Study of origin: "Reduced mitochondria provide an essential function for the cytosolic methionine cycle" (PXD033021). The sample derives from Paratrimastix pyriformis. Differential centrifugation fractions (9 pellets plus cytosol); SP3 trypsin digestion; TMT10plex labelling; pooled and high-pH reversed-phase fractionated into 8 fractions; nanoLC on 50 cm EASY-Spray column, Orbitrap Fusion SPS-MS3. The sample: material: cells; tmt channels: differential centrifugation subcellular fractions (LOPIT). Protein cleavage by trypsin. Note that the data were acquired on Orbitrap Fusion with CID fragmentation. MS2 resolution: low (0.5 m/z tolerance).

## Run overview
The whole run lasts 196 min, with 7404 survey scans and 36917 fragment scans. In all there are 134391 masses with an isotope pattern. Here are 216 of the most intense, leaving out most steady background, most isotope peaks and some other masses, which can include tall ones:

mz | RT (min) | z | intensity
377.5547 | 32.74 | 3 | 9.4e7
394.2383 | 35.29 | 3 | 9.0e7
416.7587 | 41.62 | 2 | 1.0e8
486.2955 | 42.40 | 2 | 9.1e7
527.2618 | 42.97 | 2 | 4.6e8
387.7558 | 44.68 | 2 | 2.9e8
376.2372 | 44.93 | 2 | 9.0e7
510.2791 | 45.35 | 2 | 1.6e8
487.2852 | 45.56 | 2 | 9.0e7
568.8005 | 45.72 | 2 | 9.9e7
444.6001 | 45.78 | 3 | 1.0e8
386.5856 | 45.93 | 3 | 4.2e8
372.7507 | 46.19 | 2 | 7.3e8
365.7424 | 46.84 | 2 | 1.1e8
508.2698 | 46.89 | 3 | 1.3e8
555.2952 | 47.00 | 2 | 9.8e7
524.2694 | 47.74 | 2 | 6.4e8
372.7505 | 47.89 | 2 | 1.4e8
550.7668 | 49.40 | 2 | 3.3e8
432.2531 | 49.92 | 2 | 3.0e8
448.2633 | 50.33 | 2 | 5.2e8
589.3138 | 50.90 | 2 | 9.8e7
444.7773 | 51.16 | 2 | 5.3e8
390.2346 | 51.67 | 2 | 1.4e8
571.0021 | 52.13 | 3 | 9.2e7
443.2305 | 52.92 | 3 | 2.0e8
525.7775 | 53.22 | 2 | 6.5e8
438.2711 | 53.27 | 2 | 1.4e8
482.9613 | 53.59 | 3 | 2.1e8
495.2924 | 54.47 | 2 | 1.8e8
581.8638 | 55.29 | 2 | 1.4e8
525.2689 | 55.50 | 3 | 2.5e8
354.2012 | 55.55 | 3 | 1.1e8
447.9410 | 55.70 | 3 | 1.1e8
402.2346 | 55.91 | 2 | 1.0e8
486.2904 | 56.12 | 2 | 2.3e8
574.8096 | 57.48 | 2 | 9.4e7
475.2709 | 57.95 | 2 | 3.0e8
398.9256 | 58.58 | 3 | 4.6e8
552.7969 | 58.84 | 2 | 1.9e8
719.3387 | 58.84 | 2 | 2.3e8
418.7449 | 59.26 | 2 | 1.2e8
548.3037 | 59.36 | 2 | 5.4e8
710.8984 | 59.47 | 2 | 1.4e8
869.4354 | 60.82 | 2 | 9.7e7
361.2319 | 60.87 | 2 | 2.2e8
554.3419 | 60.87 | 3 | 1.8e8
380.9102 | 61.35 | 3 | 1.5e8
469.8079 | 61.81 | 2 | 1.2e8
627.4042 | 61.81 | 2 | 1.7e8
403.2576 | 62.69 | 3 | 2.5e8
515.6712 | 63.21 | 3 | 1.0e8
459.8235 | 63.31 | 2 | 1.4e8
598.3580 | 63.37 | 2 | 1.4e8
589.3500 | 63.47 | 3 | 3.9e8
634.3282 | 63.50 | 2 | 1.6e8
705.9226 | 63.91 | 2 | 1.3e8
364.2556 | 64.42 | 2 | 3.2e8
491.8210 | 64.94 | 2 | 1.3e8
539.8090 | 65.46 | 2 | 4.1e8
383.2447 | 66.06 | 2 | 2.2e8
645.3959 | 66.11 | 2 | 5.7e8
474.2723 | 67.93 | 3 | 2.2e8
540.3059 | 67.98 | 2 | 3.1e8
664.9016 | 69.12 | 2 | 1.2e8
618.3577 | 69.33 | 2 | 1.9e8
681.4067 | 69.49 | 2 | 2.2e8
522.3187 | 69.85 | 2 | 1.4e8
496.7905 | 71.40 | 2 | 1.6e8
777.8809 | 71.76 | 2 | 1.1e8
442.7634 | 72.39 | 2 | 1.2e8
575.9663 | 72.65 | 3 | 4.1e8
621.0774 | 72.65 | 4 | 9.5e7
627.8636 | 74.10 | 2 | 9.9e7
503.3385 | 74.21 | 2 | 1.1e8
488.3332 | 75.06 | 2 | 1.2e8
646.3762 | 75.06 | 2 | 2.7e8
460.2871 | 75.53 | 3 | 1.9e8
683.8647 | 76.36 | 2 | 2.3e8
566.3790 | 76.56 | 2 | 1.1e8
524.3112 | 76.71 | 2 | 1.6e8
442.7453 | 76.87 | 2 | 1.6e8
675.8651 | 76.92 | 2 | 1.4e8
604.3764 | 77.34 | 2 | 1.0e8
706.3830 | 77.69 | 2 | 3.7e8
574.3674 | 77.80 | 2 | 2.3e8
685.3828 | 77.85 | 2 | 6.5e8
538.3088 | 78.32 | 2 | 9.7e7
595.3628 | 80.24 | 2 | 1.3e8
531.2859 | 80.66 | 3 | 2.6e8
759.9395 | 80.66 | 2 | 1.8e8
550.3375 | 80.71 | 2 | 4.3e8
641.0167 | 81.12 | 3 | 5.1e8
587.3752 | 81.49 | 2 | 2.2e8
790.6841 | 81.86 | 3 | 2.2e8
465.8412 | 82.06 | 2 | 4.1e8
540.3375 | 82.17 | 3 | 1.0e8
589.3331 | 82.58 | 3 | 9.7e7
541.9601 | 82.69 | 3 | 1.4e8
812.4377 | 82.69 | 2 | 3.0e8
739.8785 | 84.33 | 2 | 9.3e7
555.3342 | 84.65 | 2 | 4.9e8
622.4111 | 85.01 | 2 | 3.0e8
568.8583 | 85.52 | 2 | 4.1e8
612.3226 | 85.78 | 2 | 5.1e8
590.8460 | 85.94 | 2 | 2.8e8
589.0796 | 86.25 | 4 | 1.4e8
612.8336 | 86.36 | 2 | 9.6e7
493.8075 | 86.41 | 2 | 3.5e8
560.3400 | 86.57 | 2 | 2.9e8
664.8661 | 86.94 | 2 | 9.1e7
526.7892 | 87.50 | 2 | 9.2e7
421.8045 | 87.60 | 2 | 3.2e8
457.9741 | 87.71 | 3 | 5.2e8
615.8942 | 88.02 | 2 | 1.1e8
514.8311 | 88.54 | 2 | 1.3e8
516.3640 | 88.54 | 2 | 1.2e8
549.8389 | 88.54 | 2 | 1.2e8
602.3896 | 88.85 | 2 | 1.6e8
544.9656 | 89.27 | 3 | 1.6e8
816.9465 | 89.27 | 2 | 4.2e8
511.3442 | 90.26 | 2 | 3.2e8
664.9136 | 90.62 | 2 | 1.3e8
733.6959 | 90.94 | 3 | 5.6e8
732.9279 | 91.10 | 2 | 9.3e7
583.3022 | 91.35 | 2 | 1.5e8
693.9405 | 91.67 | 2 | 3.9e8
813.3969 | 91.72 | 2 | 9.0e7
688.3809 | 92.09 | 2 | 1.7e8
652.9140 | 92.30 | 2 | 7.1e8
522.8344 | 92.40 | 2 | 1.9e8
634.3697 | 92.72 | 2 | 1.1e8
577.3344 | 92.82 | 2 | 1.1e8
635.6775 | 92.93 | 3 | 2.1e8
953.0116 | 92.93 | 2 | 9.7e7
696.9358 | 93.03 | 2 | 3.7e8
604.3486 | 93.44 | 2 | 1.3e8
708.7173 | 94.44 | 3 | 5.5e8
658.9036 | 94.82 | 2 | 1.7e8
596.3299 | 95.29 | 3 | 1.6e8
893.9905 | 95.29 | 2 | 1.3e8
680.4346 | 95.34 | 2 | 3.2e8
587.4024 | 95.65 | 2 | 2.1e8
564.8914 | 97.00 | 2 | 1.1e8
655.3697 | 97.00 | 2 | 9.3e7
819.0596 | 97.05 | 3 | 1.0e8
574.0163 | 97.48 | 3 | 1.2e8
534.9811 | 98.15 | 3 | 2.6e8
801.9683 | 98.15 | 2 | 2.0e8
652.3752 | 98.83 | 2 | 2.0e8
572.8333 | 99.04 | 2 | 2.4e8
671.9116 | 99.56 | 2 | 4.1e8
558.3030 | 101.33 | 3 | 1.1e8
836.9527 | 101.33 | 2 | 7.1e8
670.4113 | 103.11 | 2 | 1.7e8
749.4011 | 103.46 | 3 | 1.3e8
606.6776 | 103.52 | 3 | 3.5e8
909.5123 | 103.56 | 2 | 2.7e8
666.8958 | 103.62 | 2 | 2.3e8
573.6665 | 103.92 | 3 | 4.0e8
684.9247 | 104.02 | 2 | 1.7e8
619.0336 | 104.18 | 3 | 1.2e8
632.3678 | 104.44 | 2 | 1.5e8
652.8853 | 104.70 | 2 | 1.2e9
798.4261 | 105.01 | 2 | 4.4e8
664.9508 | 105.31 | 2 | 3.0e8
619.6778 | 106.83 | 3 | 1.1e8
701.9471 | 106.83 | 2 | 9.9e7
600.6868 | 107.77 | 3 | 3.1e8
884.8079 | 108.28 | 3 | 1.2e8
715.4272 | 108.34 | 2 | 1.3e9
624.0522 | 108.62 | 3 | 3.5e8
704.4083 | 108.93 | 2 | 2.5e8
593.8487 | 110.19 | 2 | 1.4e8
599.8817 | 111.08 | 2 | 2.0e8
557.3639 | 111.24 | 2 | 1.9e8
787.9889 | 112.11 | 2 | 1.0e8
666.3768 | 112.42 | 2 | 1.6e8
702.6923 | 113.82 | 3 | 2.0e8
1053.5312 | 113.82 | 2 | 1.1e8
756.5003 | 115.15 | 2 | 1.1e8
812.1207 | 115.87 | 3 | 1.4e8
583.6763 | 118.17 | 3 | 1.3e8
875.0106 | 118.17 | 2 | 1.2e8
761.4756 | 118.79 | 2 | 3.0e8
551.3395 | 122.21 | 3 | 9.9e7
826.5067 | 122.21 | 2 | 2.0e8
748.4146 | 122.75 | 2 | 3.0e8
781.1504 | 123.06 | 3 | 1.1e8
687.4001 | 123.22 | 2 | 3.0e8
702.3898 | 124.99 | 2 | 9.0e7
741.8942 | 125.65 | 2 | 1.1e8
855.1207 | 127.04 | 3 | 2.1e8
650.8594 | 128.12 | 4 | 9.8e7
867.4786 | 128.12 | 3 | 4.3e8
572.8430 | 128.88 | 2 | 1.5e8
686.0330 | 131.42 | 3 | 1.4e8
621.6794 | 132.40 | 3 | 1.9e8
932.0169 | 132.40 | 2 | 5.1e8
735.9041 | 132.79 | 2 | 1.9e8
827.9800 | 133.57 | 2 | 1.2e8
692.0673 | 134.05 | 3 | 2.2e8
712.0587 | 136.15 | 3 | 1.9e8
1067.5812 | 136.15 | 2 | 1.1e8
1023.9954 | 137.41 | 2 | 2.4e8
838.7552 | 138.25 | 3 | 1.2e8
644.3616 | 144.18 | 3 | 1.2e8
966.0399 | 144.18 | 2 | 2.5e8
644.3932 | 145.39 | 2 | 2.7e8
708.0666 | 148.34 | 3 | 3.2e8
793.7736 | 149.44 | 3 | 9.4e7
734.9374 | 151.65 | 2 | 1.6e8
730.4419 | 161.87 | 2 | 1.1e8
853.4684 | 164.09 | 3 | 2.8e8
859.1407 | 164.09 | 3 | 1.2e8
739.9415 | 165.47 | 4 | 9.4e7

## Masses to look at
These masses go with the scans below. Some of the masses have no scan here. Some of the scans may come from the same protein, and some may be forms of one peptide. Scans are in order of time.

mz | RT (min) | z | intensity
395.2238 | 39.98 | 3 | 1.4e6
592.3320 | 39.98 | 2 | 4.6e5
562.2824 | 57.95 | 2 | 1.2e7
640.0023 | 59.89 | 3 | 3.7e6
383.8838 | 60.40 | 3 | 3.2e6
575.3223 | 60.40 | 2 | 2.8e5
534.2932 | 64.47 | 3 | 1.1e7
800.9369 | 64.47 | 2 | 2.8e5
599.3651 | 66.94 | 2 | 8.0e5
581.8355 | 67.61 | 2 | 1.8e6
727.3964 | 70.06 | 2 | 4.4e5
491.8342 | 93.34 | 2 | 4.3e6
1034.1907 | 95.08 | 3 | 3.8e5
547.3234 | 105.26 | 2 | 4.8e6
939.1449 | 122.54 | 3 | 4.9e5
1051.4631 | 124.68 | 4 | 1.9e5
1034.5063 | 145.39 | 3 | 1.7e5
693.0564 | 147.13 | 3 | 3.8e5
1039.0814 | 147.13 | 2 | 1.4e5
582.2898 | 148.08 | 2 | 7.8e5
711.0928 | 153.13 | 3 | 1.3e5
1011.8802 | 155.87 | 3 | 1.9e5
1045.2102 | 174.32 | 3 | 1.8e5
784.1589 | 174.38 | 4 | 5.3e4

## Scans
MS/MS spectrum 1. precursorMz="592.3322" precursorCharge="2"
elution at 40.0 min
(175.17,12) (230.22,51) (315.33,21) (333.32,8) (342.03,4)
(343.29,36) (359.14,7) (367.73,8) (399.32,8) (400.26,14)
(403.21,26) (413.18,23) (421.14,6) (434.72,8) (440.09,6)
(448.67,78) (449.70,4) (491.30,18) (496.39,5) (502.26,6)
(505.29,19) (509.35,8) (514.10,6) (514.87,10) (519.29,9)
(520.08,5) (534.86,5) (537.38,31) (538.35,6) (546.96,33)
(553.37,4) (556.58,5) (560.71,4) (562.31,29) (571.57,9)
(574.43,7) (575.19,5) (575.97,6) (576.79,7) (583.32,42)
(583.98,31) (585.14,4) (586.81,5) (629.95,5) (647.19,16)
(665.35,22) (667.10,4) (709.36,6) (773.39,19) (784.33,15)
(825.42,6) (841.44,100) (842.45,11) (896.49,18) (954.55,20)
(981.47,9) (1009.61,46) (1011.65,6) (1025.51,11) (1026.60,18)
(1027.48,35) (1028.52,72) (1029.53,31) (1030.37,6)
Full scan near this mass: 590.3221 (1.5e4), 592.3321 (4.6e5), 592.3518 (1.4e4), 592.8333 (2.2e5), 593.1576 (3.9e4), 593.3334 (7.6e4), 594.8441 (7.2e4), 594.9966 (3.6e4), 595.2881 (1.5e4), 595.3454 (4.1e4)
Assignment: (+229.16)-IGHQC(+57.02)ALR [99%]
From: Short chain dehydrogenase/reductase family oxidoreductase (PAPYR_3310, A0ABQ8UMA3)
Peak labels: 175.17 = y1, 315.33 = a1, 333.32 = b4^2, 343.29 = b1, 359.14 = y3, 400.26 = b2, 421.14 = y7^2, 448.67 = b6^2, 502.26 = y4-NH3, 505.29 = b7^2, 509.35 = a3, 519.29 = y4, 537.38 = b3, 538.35 = b3+i, 583.32 = precursor-H2O^2, 665.35 = b4, 784.33 = y6, 825.42 = b5, 841.44 = y7, 842.45 = y7+i, 896.49 = b6, 1009.61 = b7

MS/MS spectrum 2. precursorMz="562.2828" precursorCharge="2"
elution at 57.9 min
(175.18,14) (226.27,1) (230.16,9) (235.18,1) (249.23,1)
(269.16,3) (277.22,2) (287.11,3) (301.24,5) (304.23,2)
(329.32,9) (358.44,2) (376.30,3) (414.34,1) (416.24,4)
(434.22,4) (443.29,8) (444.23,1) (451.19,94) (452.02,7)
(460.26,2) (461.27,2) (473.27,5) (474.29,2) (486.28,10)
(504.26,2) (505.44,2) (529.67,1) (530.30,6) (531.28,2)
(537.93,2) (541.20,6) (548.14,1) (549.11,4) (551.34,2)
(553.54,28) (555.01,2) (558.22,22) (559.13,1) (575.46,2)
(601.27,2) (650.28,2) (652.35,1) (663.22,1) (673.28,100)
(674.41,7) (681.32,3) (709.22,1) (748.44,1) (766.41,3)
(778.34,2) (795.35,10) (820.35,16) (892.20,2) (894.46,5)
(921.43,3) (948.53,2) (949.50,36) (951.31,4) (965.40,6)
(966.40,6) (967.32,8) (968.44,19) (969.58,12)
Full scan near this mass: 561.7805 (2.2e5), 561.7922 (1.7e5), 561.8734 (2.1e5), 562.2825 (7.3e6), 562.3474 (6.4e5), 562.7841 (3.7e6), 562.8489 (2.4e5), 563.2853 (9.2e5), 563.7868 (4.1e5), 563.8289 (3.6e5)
Assignment: (+229.16)-VNDDFER [99%]
From: Uncharacterized protein (PAPYR_6354, A0ABQ8UFN8)
Peak labels: 175.18 = y1, 287.11 = y2-NH3, 301.24 = a1, 329.32 = b1, 434.22 = y3-NH3, 443.29 = b2, 444.23 = b2+i, 451.19 = y3, 452.02 = y3+i, 530.30 = a3, 541.20 = b3-NH3, 553.54 = precursor-H2O^2, 558.22 = b3, 559.13 = b3+i, 673.28 = b4, 674.41 = b4+i, 681.32 = y5, 795.35 = y6, 820.35 = b5, 921.43 = a6, 949.50 = b6

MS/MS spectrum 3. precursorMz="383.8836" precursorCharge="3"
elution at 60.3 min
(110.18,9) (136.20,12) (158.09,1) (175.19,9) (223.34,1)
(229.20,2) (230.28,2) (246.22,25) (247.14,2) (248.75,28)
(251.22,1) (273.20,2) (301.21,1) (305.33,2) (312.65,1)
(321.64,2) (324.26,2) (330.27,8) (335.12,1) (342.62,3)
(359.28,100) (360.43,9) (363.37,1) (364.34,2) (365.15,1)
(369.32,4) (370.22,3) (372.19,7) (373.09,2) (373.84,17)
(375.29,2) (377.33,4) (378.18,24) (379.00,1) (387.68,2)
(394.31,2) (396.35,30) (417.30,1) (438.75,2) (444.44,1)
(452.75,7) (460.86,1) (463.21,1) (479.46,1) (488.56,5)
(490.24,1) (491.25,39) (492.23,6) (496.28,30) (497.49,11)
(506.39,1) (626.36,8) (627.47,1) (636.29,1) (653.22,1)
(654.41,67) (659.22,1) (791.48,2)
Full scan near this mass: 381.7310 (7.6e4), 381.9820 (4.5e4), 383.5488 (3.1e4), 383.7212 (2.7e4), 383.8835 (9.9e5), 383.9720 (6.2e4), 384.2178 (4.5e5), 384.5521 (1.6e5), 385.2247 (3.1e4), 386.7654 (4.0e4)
Assignment: (+229.16)-FNYHLAR [99%]
From: tRNAHis guanylyltransferase (PAPYR_2326, A0ABQ8UR26)
Peak labels: 110.18 = immonium H, 136.20 = immonium Y, 175.19 = y1, 246.22 = y2, 248.75 = y4^2, 330.27 = y5^2, 359.28 = y3, 360.43 = y3+i, 377.33 = b1, 378.18 = precursor-H2O^3, 396.35 = b4^2, 452.75 = b5^2, 488.56 = b6^2, 491.25 = b2, 492.23 = b2+i, 496.28 = y4, 626.36 = a3, 654.41 = b3

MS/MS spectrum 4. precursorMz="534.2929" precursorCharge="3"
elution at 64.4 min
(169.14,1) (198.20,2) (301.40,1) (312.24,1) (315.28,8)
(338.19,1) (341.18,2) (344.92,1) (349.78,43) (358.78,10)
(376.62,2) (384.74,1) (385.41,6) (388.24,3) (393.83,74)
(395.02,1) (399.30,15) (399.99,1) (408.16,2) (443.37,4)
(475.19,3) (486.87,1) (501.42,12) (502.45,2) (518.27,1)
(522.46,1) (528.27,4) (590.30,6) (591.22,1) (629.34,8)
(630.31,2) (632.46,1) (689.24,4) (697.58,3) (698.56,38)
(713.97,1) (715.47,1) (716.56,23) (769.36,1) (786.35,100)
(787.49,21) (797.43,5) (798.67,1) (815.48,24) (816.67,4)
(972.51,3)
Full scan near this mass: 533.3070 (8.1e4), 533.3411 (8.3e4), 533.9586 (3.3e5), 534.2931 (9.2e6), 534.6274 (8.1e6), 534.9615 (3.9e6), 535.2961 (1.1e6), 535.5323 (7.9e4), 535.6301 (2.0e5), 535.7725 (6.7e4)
Assignment: (+229.16)-ASIQSVPVDHYR [99%]
From: Uncharacterized protein (PAPYR_5934, A0ABQ8UGJ8)
Peak labels: 315.28 = b4^2, 358.78 = b5^2, 388.24 = b2, 393.83 = y6^2, 399.30 = b6-H2O^2 or y10-H2O^3, 443.37 = y7^2, 475.19 = y3, 501.42 = b3, 502.45 = b3+i, 528.27 = precursor-H2O^3, 590.30 = y4, 591.22 = y4+i, 629.34 = b4, 630.31 = b4+i, 689.24 = y5, 716.56 = b5, 786.35 = y6, 787.49 = y6+i, 797.43 = b6-H2O, 815.48 = b6, 816.67 = b6+i, 972.51 = y8

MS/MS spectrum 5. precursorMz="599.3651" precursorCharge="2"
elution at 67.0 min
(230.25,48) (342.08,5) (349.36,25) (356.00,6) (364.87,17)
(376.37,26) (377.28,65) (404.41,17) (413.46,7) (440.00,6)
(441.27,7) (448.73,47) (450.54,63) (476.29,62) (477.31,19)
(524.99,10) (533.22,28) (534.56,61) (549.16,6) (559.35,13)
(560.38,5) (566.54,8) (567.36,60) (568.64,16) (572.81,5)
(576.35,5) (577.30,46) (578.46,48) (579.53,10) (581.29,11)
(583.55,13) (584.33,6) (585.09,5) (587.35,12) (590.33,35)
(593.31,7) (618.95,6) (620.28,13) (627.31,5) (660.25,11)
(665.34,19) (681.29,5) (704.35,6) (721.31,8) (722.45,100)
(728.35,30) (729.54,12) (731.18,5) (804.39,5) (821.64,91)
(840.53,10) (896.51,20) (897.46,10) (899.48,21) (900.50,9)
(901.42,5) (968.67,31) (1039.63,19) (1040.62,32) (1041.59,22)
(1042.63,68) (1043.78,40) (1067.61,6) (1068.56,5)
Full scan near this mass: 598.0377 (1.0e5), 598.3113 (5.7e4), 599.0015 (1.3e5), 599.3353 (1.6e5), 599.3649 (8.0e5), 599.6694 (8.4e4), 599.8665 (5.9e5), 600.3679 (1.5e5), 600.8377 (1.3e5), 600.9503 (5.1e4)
Assignment: (+229.16)-FVGSTTK(+229.16) [99%]
From: Thioredoxin domain-containing protein (PAPYR_6797, A0ABQ8UEE6)
Peak labels: 349.36 = a1, 376.37 = y1, 377.28 = b1, 476.29 = b2, 533.22 = b3, 578.46 = y3, 579.53 = y3+i, 590.33 = precursor-H2O^2, 620.28 = b4, 665.34 = y4, 721.31 = b5, 722.45 = y5, 821.64 = y6

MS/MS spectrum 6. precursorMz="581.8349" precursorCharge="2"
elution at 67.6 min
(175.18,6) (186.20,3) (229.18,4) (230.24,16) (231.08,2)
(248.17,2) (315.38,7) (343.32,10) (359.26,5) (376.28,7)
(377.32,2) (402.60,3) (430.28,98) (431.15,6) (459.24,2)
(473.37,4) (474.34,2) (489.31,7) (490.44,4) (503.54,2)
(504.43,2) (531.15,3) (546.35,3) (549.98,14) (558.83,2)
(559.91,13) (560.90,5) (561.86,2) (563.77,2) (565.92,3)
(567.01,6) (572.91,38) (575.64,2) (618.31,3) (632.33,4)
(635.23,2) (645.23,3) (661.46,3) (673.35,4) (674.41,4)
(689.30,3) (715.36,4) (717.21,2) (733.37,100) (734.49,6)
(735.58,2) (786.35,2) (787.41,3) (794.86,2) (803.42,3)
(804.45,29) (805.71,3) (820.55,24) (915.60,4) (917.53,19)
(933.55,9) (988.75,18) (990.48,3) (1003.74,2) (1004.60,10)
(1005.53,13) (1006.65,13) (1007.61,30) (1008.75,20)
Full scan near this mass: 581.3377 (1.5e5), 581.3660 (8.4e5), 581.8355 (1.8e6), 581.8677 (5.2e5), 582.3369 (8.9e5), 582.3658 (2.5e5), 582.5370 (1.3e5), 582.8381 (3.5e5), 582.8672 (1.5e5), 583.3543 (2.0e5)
Assignment: no peptide assigned

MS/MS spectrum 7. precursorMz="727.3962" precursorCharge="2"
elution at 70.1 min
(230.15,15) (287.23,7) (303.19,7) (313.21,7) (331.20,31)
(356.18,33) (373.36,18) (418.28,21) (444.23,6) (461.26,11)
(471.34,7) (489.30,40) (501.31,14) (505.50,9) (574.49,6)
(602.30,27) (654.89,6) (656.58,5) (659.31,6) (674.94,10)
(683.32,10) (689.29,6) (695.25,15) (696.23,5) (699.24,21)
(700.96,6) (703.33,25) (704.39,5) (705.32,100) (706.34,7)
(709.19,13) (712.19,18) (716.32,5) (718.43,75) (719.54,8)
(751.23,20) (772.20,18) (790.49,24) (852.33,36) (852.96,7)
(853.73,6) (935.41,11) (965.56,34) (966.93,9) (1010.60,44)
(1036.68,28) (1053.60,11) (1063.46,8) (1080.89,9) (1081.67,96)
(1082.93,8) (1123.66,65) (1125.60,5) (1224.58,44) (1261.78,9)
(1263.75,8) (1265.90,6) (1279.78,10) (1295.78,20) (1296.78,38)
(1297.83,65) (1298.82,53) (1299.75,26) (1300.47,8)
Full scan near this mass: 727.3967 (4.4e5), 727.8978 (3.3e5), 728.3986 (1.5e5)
Assignment: (+229.16)-TSALTSYGAPTR [99%]
From: Uncharacterized protein (PAPYR_1910, A0ABQ8URL2)
Peak labels: 303.19 = a1, 331.20 = b1, 373.36 = y3, 418.28 = b2, 444.23 = y4, 461.26 = a3, 471.34 = b3-H2O, 489.30 = b3, 501.31 = y5, 574.49 = a4, 602.30 = b4, 703.33 = b5, 704.39 = b5+i, 718.43 = precursor-H2O^2, 751.23 = y7, 790.49 = b6, 852.33 = y8, 935.41 = b7-H2O, 965.56 = y9, 1010.60 = b8, 1036.68 = y10, 1053.60 = a9, 1063.46 = b9-H2O, 1081.67 = b9, 1123.66 = y11, 1261.78 = b11-H2O, 1279.78 = b11

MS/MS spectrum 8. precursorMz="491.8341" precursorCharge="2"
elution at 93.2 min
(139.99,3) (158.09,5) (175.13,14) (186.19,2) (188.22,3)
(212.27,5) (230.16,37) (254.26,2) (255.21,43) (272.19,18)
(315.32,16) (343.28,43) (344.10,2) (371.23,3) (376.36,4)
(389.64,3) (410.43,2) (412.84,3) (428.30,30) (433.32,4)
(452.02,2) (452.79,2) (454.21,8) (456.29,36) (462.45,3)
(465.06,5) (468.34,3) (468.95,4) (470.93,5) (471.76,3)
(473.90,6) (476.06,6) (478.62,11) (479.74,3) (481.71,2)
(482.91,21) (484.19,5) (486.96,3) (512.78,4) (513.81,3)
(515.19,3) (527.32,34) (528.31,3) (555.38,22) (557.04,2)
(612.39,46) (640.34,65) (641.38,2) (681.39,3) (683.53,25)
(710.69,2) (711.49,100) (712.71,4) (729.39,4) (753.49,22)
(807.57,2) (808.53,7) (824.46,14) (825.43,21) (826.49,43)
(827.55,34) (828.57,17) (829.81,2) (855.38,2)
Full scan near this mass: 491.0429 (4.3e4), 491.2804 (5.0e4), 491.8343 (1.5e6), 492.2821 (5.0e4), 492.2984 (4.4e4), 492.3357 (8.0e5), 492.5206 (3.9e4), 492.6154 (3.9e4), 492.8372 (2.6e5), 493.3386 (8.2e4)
Assignment: (+229.16)-LLVGVPR [90%] / (+229.16)-ILVGVPR [10%]
Leucine and isoleucine cannot be told apart here.
From: tRNAHis guanylyltransferase (PAPYR_2326, A0ABQ8UR26)
Peak labels under the best match: 158.09 = y1-NH3, 175.13 = y1, 272.19 = y2, 315.32 = a1, 343.28 = b1, 371.23 = y3, 428.30 = y4 or a2, 456.29 = b2, 482.91 = precursor-H2O^2, 527.32 = y5, 528.31 = y5+i, 555.38 = b3, 612.39 = b4, 640.34 = y6, 641.38 = y6+i, 683.53 = a5, 711.49 = b5, 808.53 = b6

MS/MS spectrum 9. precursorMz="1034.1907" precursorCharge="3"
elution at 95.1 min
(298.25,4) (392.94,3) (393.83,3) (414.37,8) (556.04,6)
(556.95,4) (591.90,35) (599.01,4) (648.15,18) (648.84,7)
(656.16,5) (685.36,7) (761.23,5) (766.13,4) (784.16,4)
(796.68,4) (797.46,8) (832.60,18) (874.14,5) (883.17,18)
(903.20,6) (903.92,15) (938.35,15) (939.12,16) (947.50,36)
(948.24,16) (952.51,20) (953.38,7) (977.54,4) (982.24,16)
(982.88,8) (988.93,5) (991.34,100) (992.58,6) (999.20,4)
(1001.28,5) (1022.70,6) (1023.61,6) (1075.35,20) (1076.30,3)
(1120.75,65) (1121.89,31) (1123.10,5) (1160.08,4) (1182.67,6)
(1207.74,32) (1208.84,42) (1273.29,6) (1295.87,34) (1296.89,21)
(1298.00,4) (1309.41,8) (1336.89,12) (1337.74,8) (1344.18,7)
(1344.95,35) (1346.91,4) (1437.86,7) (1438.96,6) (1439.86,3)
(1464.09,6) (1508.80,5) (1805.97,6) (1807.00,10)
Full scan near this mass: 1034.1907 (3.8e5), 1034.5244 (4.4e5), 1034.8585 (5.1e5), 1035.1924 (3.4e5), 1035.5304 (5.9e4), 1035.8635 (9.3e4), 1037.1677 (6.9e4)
Assignment: unidentified

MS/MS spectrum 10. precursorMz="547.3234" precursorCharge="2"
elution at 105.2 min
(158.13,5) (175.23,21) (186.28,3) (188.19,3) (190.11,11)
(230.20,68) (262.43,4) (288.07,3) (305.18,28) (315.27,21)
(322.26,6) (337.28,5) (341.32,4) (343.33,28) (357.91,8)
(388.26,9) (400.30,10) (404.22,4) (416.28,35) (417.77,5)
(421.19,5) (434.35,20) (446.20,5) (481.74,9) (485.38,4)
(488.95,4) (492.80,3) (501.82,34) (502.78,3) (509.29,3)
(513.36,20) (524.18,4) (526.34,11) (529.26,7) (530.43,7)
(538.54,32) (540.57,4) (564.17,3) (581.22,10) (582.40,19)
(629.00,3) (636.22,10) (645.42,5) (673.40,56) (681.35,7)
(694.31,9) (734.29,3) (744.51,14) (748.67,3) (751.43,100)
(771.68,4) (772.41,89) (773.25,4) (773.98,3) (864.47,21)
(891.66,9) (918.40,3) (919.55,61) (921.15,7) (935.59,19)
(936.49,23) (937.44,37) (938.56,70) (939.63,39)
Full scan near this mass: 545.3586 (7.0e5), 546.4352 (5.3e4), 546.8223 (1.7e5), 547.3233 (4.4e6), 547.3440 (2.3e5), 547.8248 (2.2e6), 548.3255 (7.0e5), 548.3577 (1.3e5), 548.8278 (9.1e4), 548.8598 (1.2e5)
Assignment: (+229.16)-IGLC(+57.02)VFR [99%]
From: Uncharacterized protein (PAPYR_6354, A0ABQ8UFN8)
Peak labels: 158.13 = y1-NH3, 175.23 = y1, 305.18 = y2-NH3, 315.27 = a1, 322.26 = y2, 343.33 = b1, 400.30 = b2, 404.22 = y3-NH3, 421.19 = y3, 485.38 = a3, 513.36 = b3, 538.54 = precursor-H2O^2, 581.22 = y4, 645.42 = a4, 673.40 = b4, 694.31 = y5, 734.29 = y6-NH3, 744.51 = a5, 751.43 = y6, 772.41 = b5, 773.25 = b5+i, 919.55 = b6

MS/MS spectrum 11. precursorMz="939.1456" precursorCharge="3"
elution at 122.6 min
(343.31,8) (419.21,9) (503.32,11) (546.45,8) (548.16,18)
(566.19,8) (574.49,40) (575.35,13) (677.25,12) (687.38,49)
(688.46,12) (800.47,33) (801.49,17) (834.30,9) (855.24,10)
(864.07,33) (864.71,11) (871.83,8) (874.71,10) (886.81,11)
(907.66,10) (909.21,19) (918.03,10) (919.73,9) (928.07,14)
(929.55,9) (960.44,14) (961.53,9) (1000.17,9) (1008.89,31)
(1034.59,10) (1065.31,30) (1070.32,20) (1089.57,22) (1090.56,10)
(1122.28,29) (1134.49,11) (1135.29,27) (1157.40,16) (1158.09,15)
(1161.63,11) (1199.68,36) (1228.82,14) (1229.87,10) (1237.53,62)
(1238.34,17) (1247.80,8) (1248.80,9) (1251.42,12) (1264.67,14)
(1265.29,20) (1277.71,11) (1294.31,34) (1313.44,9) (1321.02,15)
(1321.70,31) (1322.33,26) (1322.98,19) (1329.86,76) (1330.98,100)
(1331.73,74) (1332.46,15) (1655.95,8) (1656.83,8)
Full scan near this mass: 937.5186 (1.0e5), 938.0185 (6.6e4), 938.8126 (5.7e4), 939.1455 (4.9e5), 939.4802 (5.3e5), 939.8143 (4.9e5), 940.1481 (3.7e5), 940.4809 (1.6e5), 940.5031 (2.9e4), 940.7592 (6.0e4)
Assignment: (+229.16)-LC(+57.02)AILC(+57.02)EASYQENK(+229.16)EEMLR [99%]
From: Uncharacterized protein (PAPYR_6354, A0ABQ8UFN8)
Peak labels: 343.31 = b1, 419.21 = y3, 503.32 = b2, 548.16 = y4, 677.25 = y5, 687.38 = b4, 688.46 = b4+i, 800.47 = b5, 801.49 = b5+i, 834.30 = b12^2, 864.07 = y12^2, 960.44 = b6, 961.53 = b6+i, 1008.89 = y14^2, 1034.59 = y6, 1065.31 = y15^2, 1070.32 = b14^2, 1089.57 = b7, 1090.56 = b7+i, 1134.49 = b15^2, 1157.40 = y17^2, 1237.53 = y18^2, 1264.67 = b17^2, 1277.71 = y8, 1321.02 = b18^2, 1655.95 = y11, 1656.83 = y11+i

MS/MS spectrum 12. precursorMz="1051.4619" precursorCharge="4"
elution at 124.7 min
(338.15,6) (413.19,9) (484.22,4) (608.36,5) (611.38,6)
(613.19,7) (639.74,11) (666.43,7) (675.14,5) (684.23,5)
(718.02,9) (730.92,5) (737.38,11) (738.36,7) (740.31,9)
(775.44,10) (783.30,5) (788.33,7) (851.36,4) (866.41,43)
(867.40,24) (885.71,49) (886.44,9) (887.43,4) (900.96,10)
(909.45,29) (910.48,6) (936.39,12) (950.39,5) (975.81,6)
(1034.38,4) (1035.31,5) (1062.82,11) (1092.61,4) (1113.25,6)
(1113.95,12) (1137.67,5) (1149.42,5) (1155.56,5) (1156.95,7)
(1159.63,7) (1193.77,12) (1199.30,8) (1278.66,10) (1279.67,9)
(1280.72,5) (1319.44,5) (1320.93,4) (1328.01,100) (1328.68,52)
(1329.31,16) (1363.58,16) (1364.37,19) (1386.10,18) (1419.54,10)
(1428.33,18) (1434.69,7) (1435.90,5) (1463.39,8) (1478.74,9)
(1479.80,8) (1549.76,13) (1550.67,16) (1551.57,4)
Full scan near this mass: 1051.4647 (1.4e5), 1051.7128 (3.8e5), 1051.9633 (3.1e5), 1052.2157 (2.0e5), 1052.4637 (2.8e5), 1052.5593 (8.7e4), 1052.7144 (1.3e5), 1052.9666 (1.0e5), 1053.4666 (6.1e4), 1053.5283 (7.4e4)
Assignment: (+229.16)-C(+57.02)FAEEPEGEAEAPC(+57.02)SWGC(+57.02)DK(+229.16)PEAYWYATDYR [99%]
From: Dipeptidyl peptidase 1 (PAPYR_160, A0ABQ8UV17)
Peak labels: 338.15 = y2, 718.02 = y11^2, 737.38 = b4, 738.36 = b4+i, 775.44 = b12^2, 788.33 = y6, 866.41 = b5, 867.40 = b5+i, 885.71 = y19^3, 909.45 = y20^3, 1062.82 = y15^2, 1092.61 = b7, 1137.67 = y8, 1155.56 = y16^2, 1278.66 = b9, 1279.67 = b9+i, 1328.01 = y19^2, 1363.58 = y20^2, 1434.69 = y11, 1463.39 = y22^2, 1478.74 = b11, 1479.80 = b11+i, 1549.76 = b12

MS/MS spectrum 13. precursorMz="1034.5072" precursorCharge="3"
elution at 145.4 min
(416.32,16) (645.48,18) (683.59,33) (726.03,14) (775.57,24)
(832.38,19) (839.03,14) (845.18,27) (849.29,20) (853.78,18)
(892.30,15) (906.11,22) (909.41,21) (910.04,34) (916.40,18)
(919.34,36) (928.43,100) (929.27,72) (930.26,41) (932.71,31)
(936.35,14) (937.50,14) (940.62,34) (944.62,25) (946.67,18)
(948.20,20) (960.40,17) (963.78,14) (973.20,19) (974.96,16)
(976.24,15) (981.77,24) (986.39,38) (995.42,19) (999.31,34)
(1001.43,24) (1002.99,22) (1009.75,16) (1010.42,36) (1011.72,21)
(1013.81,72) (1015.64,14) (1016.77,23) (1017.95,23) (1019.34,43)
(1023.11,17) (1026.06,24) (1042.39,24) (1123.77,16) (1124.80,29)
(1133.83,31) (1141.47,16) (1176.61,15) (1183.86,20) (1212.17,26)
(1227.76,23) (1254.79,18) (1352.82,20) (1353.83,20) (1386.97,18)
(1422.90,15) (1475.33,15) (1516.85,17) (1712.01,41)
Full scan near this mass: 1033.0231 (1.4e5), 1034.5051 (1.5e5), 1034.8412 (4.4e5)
Assignment: (+229.16)-DSGSLGYTINDYM(+15.99)ADLVLPFGVDTHR [90%]
From: Uncharacterized protein (PAPYR_6354, A0ABQ8UFN8)
Peak labels: 416.32 = y7^2, 832.38 = b13^2, 909.41 = b7, 928.43 = y8, 929.27 = y8+i, 932.71 = y16^2, 1010.42 = b8, 1254.79 = y22-H2O^2, 1352.82 = b11, 1353.83 = b11+i

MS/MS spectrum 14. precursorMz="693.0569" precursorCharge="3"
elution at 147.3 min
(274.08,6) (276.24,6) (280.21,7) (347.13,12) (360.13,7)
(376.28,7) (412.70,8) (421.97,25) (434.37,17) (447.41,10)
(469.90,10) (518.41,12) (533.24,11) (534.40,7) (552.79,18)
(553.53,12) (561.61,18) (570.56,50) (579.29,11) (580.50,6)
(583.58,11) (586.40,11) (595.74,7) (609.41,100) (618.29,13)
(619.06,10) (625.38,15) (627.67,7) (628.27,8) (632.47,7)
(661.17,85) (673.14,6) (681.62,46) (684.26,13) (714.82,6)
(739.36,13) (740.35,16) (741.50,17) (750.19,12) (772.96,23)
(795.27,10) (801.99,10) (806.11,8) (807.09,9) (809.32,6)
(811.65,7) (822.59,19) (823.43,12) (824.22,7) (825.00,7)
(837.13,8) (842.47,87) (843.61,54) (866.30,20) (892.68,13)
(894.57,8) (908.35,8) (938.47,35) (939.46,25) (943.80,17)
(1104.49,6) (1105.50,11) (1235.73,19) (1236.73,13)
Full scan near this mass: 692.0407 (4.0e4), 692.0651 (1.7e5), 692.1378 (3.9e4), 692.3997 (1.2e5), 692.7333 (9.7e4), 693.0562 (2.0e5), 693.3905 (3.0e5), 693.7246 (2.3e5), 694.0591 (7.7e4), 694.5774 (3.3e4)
Assignment: (+229.16)-YVSPFDPSLPLVVSATR [99%]
From: RWD domain-containing protein (PAPYR_6188, A0ABQ8UFN5)
Peak labels: 276.24 = y2, 347.13 = y3, 421.97 = y8^2, 434.37 = y4, 533.24 = y5, 552.79 = b8-H2O^2, 570.56 = y11^2, 579.29 = b3, 609.41 = b9-H2O^2, 618.29 = b9^2, 628.27 = y12^2, 632.47 = y6, 750.19 = y14^2, 772.96 = b12^2, 822.59 = b13^2, 842.47 = y8, 843.61 = y8+i, 866.30 = b14^2, 892.68 = b15-H2O^2, 938.47 = b6, 939.46 = b6+i, 1104.49 = b8-H2O, 1235.73 = b9, 1236.73 = b9+i

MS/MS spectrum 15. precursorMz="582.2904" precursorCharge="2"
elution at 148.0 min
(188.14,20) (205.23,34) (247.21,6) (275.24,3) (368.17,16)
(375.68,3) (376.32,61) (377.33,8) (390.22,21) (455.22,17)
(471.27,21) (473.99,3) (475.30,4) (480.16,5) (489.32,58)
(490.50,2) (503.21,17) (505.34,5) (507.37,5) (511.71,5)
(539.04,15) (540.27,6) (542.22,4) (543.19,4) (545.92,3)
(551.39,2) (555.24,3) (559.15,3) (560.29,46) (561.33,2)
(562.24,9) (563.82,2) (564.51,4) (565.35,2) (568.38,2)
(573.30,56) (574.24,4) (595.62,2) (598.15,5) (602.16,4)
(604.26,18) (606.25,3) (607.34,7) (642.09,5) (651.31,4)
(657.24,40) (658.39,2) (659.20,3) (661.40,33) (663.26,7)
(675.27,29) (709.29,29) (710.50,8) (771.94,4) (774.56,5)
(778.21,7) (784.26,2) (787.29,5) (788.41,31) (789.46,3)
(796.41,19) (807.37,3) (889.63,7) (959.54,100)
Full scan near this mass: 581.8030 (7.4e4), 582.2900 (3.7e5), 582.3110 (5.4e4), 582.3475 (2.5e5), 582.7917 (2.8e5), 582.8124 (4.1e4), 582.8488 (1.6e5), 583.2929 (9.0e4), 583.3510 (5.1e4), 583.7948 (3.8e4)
Assignment: (+229.16)-FQGFSYW [99%]
From: Dipeptidyl peptidase 1 (PAPYR_160, A0ABQ8UV17)
Peak labels: 188.14 = y1-NH3, 205.23 = y1, 368.17 = y2, 455.22 = y3, 505.34 = b2, 562.24 = b3, 573.30 = precursor-H2O^2, 602.16 = y4, 659.20 = y5, 709.29 = b4, 787.29 = y6, 796.41 = b5, 959.54 = b6

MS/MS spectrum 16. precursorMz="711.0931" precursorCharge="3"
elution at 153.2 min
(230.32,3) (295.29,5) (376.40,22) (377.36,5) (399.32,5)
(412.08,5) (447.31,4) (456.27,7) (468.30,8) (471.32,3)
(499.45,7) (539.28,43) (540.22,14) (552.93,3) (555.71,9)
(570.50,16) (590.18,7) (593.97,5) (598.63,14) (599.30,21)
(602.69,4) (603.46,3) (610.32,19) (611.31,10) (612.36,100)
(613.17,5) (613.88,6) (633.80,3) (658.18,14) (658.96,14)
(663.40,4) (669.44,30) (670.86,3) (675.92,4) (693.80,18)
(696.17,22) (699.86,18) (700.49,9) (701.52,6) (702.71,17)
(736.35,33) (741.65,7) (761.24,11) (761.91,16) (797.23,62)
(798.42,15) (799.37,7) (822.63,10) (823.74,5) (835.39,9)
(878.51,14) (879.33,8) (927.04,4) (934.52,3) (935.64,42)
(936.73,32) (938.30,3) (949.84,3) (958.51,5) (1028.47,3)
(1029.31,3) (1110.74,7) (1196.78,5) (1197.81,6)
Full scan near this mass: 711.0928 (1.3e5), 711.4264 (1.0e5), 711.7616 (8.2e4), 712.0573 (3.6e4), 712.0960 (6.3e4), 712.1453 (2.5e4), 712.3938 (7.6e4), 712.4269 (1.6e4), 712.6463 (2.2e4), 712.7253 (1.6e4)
Assignment: (+229.16)-GLVPLLIPATEGMAYK(+229.16) [99%]
From: Fido domain-containing protein (PAPYR_2254, A0ABQ8URZ6)
Peak labels: 376.40 = y1, 377.36 = y1+i, 468.30 = b7^2, 471.32 = a3, 499.45 = b3, 539.28 = y2, 540.22 = y2+i, 593.97 = b10-H2O^2, 599.30 = y9^2, 610.32 = y3, 611.31 = y3+i, 696.17 = b12^2, 761.91 = b13^2, 797.23 = b14^2, 798.42 = y5, 799.37 = y5+i, 822.63 = b6, 823.74 = b6+i, 878.51 = b15^2, 935.64 = b7, 936.73 = b7+i, 1028.47 = y7

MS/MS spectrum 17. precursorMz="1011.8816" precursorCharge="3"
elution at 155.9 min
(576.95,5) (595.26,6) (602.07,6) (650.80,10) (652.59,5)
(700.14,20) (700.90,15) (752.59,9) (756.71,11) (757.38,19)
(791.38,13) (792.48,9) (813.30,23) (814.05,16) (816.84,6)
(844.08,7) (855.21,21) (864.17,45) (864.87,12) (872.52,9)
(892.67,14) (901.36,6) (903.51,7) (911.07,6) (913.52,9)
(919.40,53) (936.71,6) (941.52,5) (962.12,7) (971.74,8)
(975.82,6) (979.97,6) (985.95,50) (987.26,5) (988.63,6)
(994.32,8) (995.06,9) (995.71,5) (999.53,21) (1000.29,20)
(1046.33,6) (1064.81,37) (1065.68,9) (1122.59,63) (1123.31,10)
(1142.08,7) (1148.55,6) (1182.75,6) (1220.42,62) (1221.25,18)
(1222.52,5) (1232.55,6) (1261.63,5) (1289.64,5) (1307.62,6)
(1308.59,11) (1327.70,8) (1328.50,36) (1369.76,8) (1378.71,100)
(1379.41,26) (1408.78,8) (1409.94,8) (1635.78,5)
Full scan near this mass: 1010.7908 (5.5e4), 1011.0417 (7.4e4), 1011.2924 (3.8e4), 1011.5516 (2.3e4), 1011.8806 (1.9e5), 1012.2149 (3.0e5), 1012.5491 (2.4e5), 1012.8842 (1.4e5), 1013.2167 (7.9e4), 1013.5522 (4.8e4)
Assignment: (+229.16)-GIAPALPTNHVVLLTGWGTDPVTNTPY [99%]
From: Dipeptidyl peptidase 1 (PAPYR_160, A0ABQ8UV17)
Peak labels: 595.26 = y5, 752.59 = b6, 757.38 = b13^2, 791.38 = y7, 792.48 = y7+i, 855.21 = b15-H2O^2, 864.17 = b15^2, 892.67 = b16^2, 985.95 = b17^2 or y18^2, 1122.59 = b20^2, 1220.42 = b22^2, 1289.64 = y12-H2O, 1307.62 = y12, 1327.70 = b24^2, 1378.71 = b25^2, 1408.78 = y13, 1409.94 = y13+i

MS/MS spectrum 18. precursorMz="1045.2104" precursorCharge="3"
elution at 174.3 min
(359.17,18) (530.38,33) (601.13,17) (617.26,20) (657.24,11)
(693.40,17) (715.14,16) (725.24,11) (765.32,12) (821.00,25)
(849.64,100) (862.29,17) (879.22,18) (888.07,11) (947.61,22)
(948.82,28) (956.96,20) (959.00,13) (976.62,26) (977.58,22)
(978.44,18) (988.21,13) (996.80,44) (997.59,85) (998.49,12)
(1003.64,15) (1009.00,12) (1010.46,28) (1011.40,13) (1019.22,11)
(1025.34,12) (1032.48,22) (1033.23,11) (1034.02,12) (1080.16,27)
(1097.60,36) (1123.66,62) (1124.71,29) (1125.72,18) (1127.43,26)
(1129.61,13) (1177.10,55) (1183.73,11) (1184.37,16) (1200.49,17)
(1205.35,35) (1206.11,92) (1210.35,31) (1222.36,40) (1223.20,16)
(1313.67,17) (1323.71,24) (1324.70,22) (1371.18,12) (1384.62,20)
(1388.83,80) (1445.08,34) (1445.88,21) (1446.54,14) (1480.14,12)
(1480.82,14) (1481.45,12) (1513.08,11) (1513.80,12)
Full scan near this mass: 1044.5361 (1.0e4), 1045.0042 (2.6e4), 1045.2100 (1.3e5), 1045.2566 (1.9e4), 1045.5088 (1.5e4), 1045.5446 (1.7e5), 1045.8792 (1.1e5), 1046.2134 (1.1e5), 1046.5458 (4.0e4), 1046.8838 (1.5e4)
Assignment: (+229.16)-GSSPDDQAAAALAQQGLTVFNFENLIAR [90%]
From: Uncharacterized protein (PAPYR_4001, A0ABQ8UQV8)
Peak labels: 359.17 = y3, 821.00 = b15^2, 849.64 = b16^2, 862.29 = y7, 947.61 = b18-H2O^2, 956.96 = b18^2, 976.62 = y8, 1123.66 = y9, 1124.71 = y9+i, 1129.61 = b10, 1200.49 = b11, 1210.35 = b22^2, 1222.36 = y23-H2O^2 or y10, 1313.67 = b12, 1323.71 = y11, 1324.70 = y11+i, 1384.62 = b13, 1445.08 = b26^2, 1480.14 = b27^2

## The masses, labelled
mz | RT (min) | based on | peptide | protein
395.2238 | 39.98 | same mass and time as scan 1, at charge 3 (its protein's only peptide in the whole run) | (+229.16)-IGHQC(+57.02)ALR | Short chain dehydrogenase/reductase family oxidoreductase (A0ABQ8UMA3) (rests on one peptide)
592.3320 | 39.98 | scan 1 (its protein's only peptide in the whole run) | (+229.16)-IGHQC(+57.02)ALR | Short chain dehydrogenase/reductase family oxidoreductase (A0ABQ8UMA3) (rests on one peptide)
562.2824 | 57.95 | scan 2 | (+229.16)-VNDDFER | Uncharacterized protein (A0ABQ8UFN8)
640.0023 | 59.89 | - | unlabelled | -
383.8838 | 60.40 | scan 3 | (+229.16)-FNYHLAR | tRNAHis guanylyltransferase (A0ABQ8UR26)
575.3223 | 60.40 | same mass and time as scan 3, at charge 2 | (+229.16)-FNYHLAR | tRNAHis guanylyltransferase (A0ABQ8UR26)
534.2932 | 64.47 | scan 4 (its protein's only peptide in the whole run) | (+229.16)-ASIQSVPVDHYR | Uncharacterized protein (A0ABQ8UGJ8) (rests on one peptide)
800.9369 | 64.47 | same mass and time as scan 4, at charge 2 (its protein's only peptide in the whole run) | (+229.16)-ASIQSVPVDHYR | Uncharacterized protein (A0ABQ8UGJ8) (rests on one peptide)
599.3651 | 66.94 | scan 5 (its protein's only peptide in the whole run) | (+229.16)-FVGSTTK(+229.16) | Thioredoxin domain-containing protein (A0ABQ8UEE6) (rests on one peptide)
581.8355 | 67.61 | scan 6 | unlabelled | -
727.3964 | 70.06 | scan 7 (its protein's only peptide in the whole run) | (+229.16)-TSALTSYGAPTR | Uncharacterized protein (A0ABQ8URL2) (rests on one peptide)
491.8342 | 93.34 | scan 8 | (+229.16)-LLVGVPR | tRNAHis guanylyltransferase (A0ABQ8UR26)
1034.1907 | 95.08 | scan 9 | unlabelled | -
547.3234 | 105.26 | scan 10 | (+229.16)-IGLC(+57.02)VFR | Uncharacterized protein (A0ABQ8UFN8)
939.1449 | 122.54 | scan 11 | (+229.16)-LC(+57.02)AILC(+57.02)EASYQENK(+229.16)EEMLR | Uncharacterized protein (A0ABQ8UFN8)
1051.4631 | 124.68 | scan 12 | (+229.16)-C(+57.02)FAEEPEGEAEAPC(+57.02)SWGC(+57.02)DK(+229.16)PEAYWYATDYR | Dipeptidyl peptidase 1 (A0ABQ8UV17)
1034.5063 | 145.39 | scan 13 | (+229.16)-DSGSLGYTINDYM(+15.99)ADLVLPFGVDTHR | Uncharacterized protein (A0ABQ8UFN8)
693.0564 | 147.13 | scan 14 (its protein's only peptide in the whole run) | (+229.16)-YVSPFDPSLPLVVSATR | RWD domain-containing protein (A0ABQ8UFN5) (rests on one peptide)
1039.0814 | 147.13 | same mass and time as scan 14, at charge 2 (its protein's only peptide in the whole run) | (+229.16)-YVSPFDPSLPLVVSATR | RWD domain-containing protein (A0ABQ8UFN5) (rests on one peptide)
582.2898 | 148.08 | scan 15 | (+229.16)-FQGFSYW | Dipeptidyl peptidase 1 (A0ABQ8UV17)
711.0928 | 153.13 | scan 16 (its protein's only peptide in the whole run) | (+229.16)-GLVPLLIPATEGMAYK(+229.16) | Fido domain-containing protein (A0ABQ8URZ6) (rests on one peptide)
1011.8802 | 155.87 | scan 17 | (+229.16)-GIAPALPTNHVVLLTGWGTDPVTNTPY | Dipeptidyl peptidase 1 (A0ABQ8UV17)
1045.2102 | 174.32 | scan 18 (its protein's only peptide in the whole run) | (+229.16)-GSSPDDQAAAALAQQGLTVFNFENLIAR | Uncharacterized protein (A0ABQ8UQV8) (rests on one peptide)
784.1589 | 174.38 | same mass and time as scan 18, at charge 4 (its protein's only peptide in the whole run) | (+229.16)-GSSPDDQAAAALAQQGLTVFNFENLIAR | Uncharacterized protein (A0ABQ8UQV8) (rests on one peptide)

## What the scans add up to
- Scans 2, 10, 11 and 13: 4 peptides of Uncharacterized protein (PAPYR_6354, A0ABQ8UFN8). These scans cover residues 132-157, 201-207 and 214-239 of its 345 residues.
- Scans 3 and 8: 2 peptides of tRNAHis guanylyltransferase (PAPYR_2326, A0ABQ8UR26). These scans cover residues 120-126 and 213-219 of its 362 residues.
- Scans 12, 15 and 17: 3 peptides of Dipeptidyl peptidase 1 (PAPYR_160, A0ABQ8UV17). These scans cover residues 42-48, 276-306 and 361-387 of its 492 residues.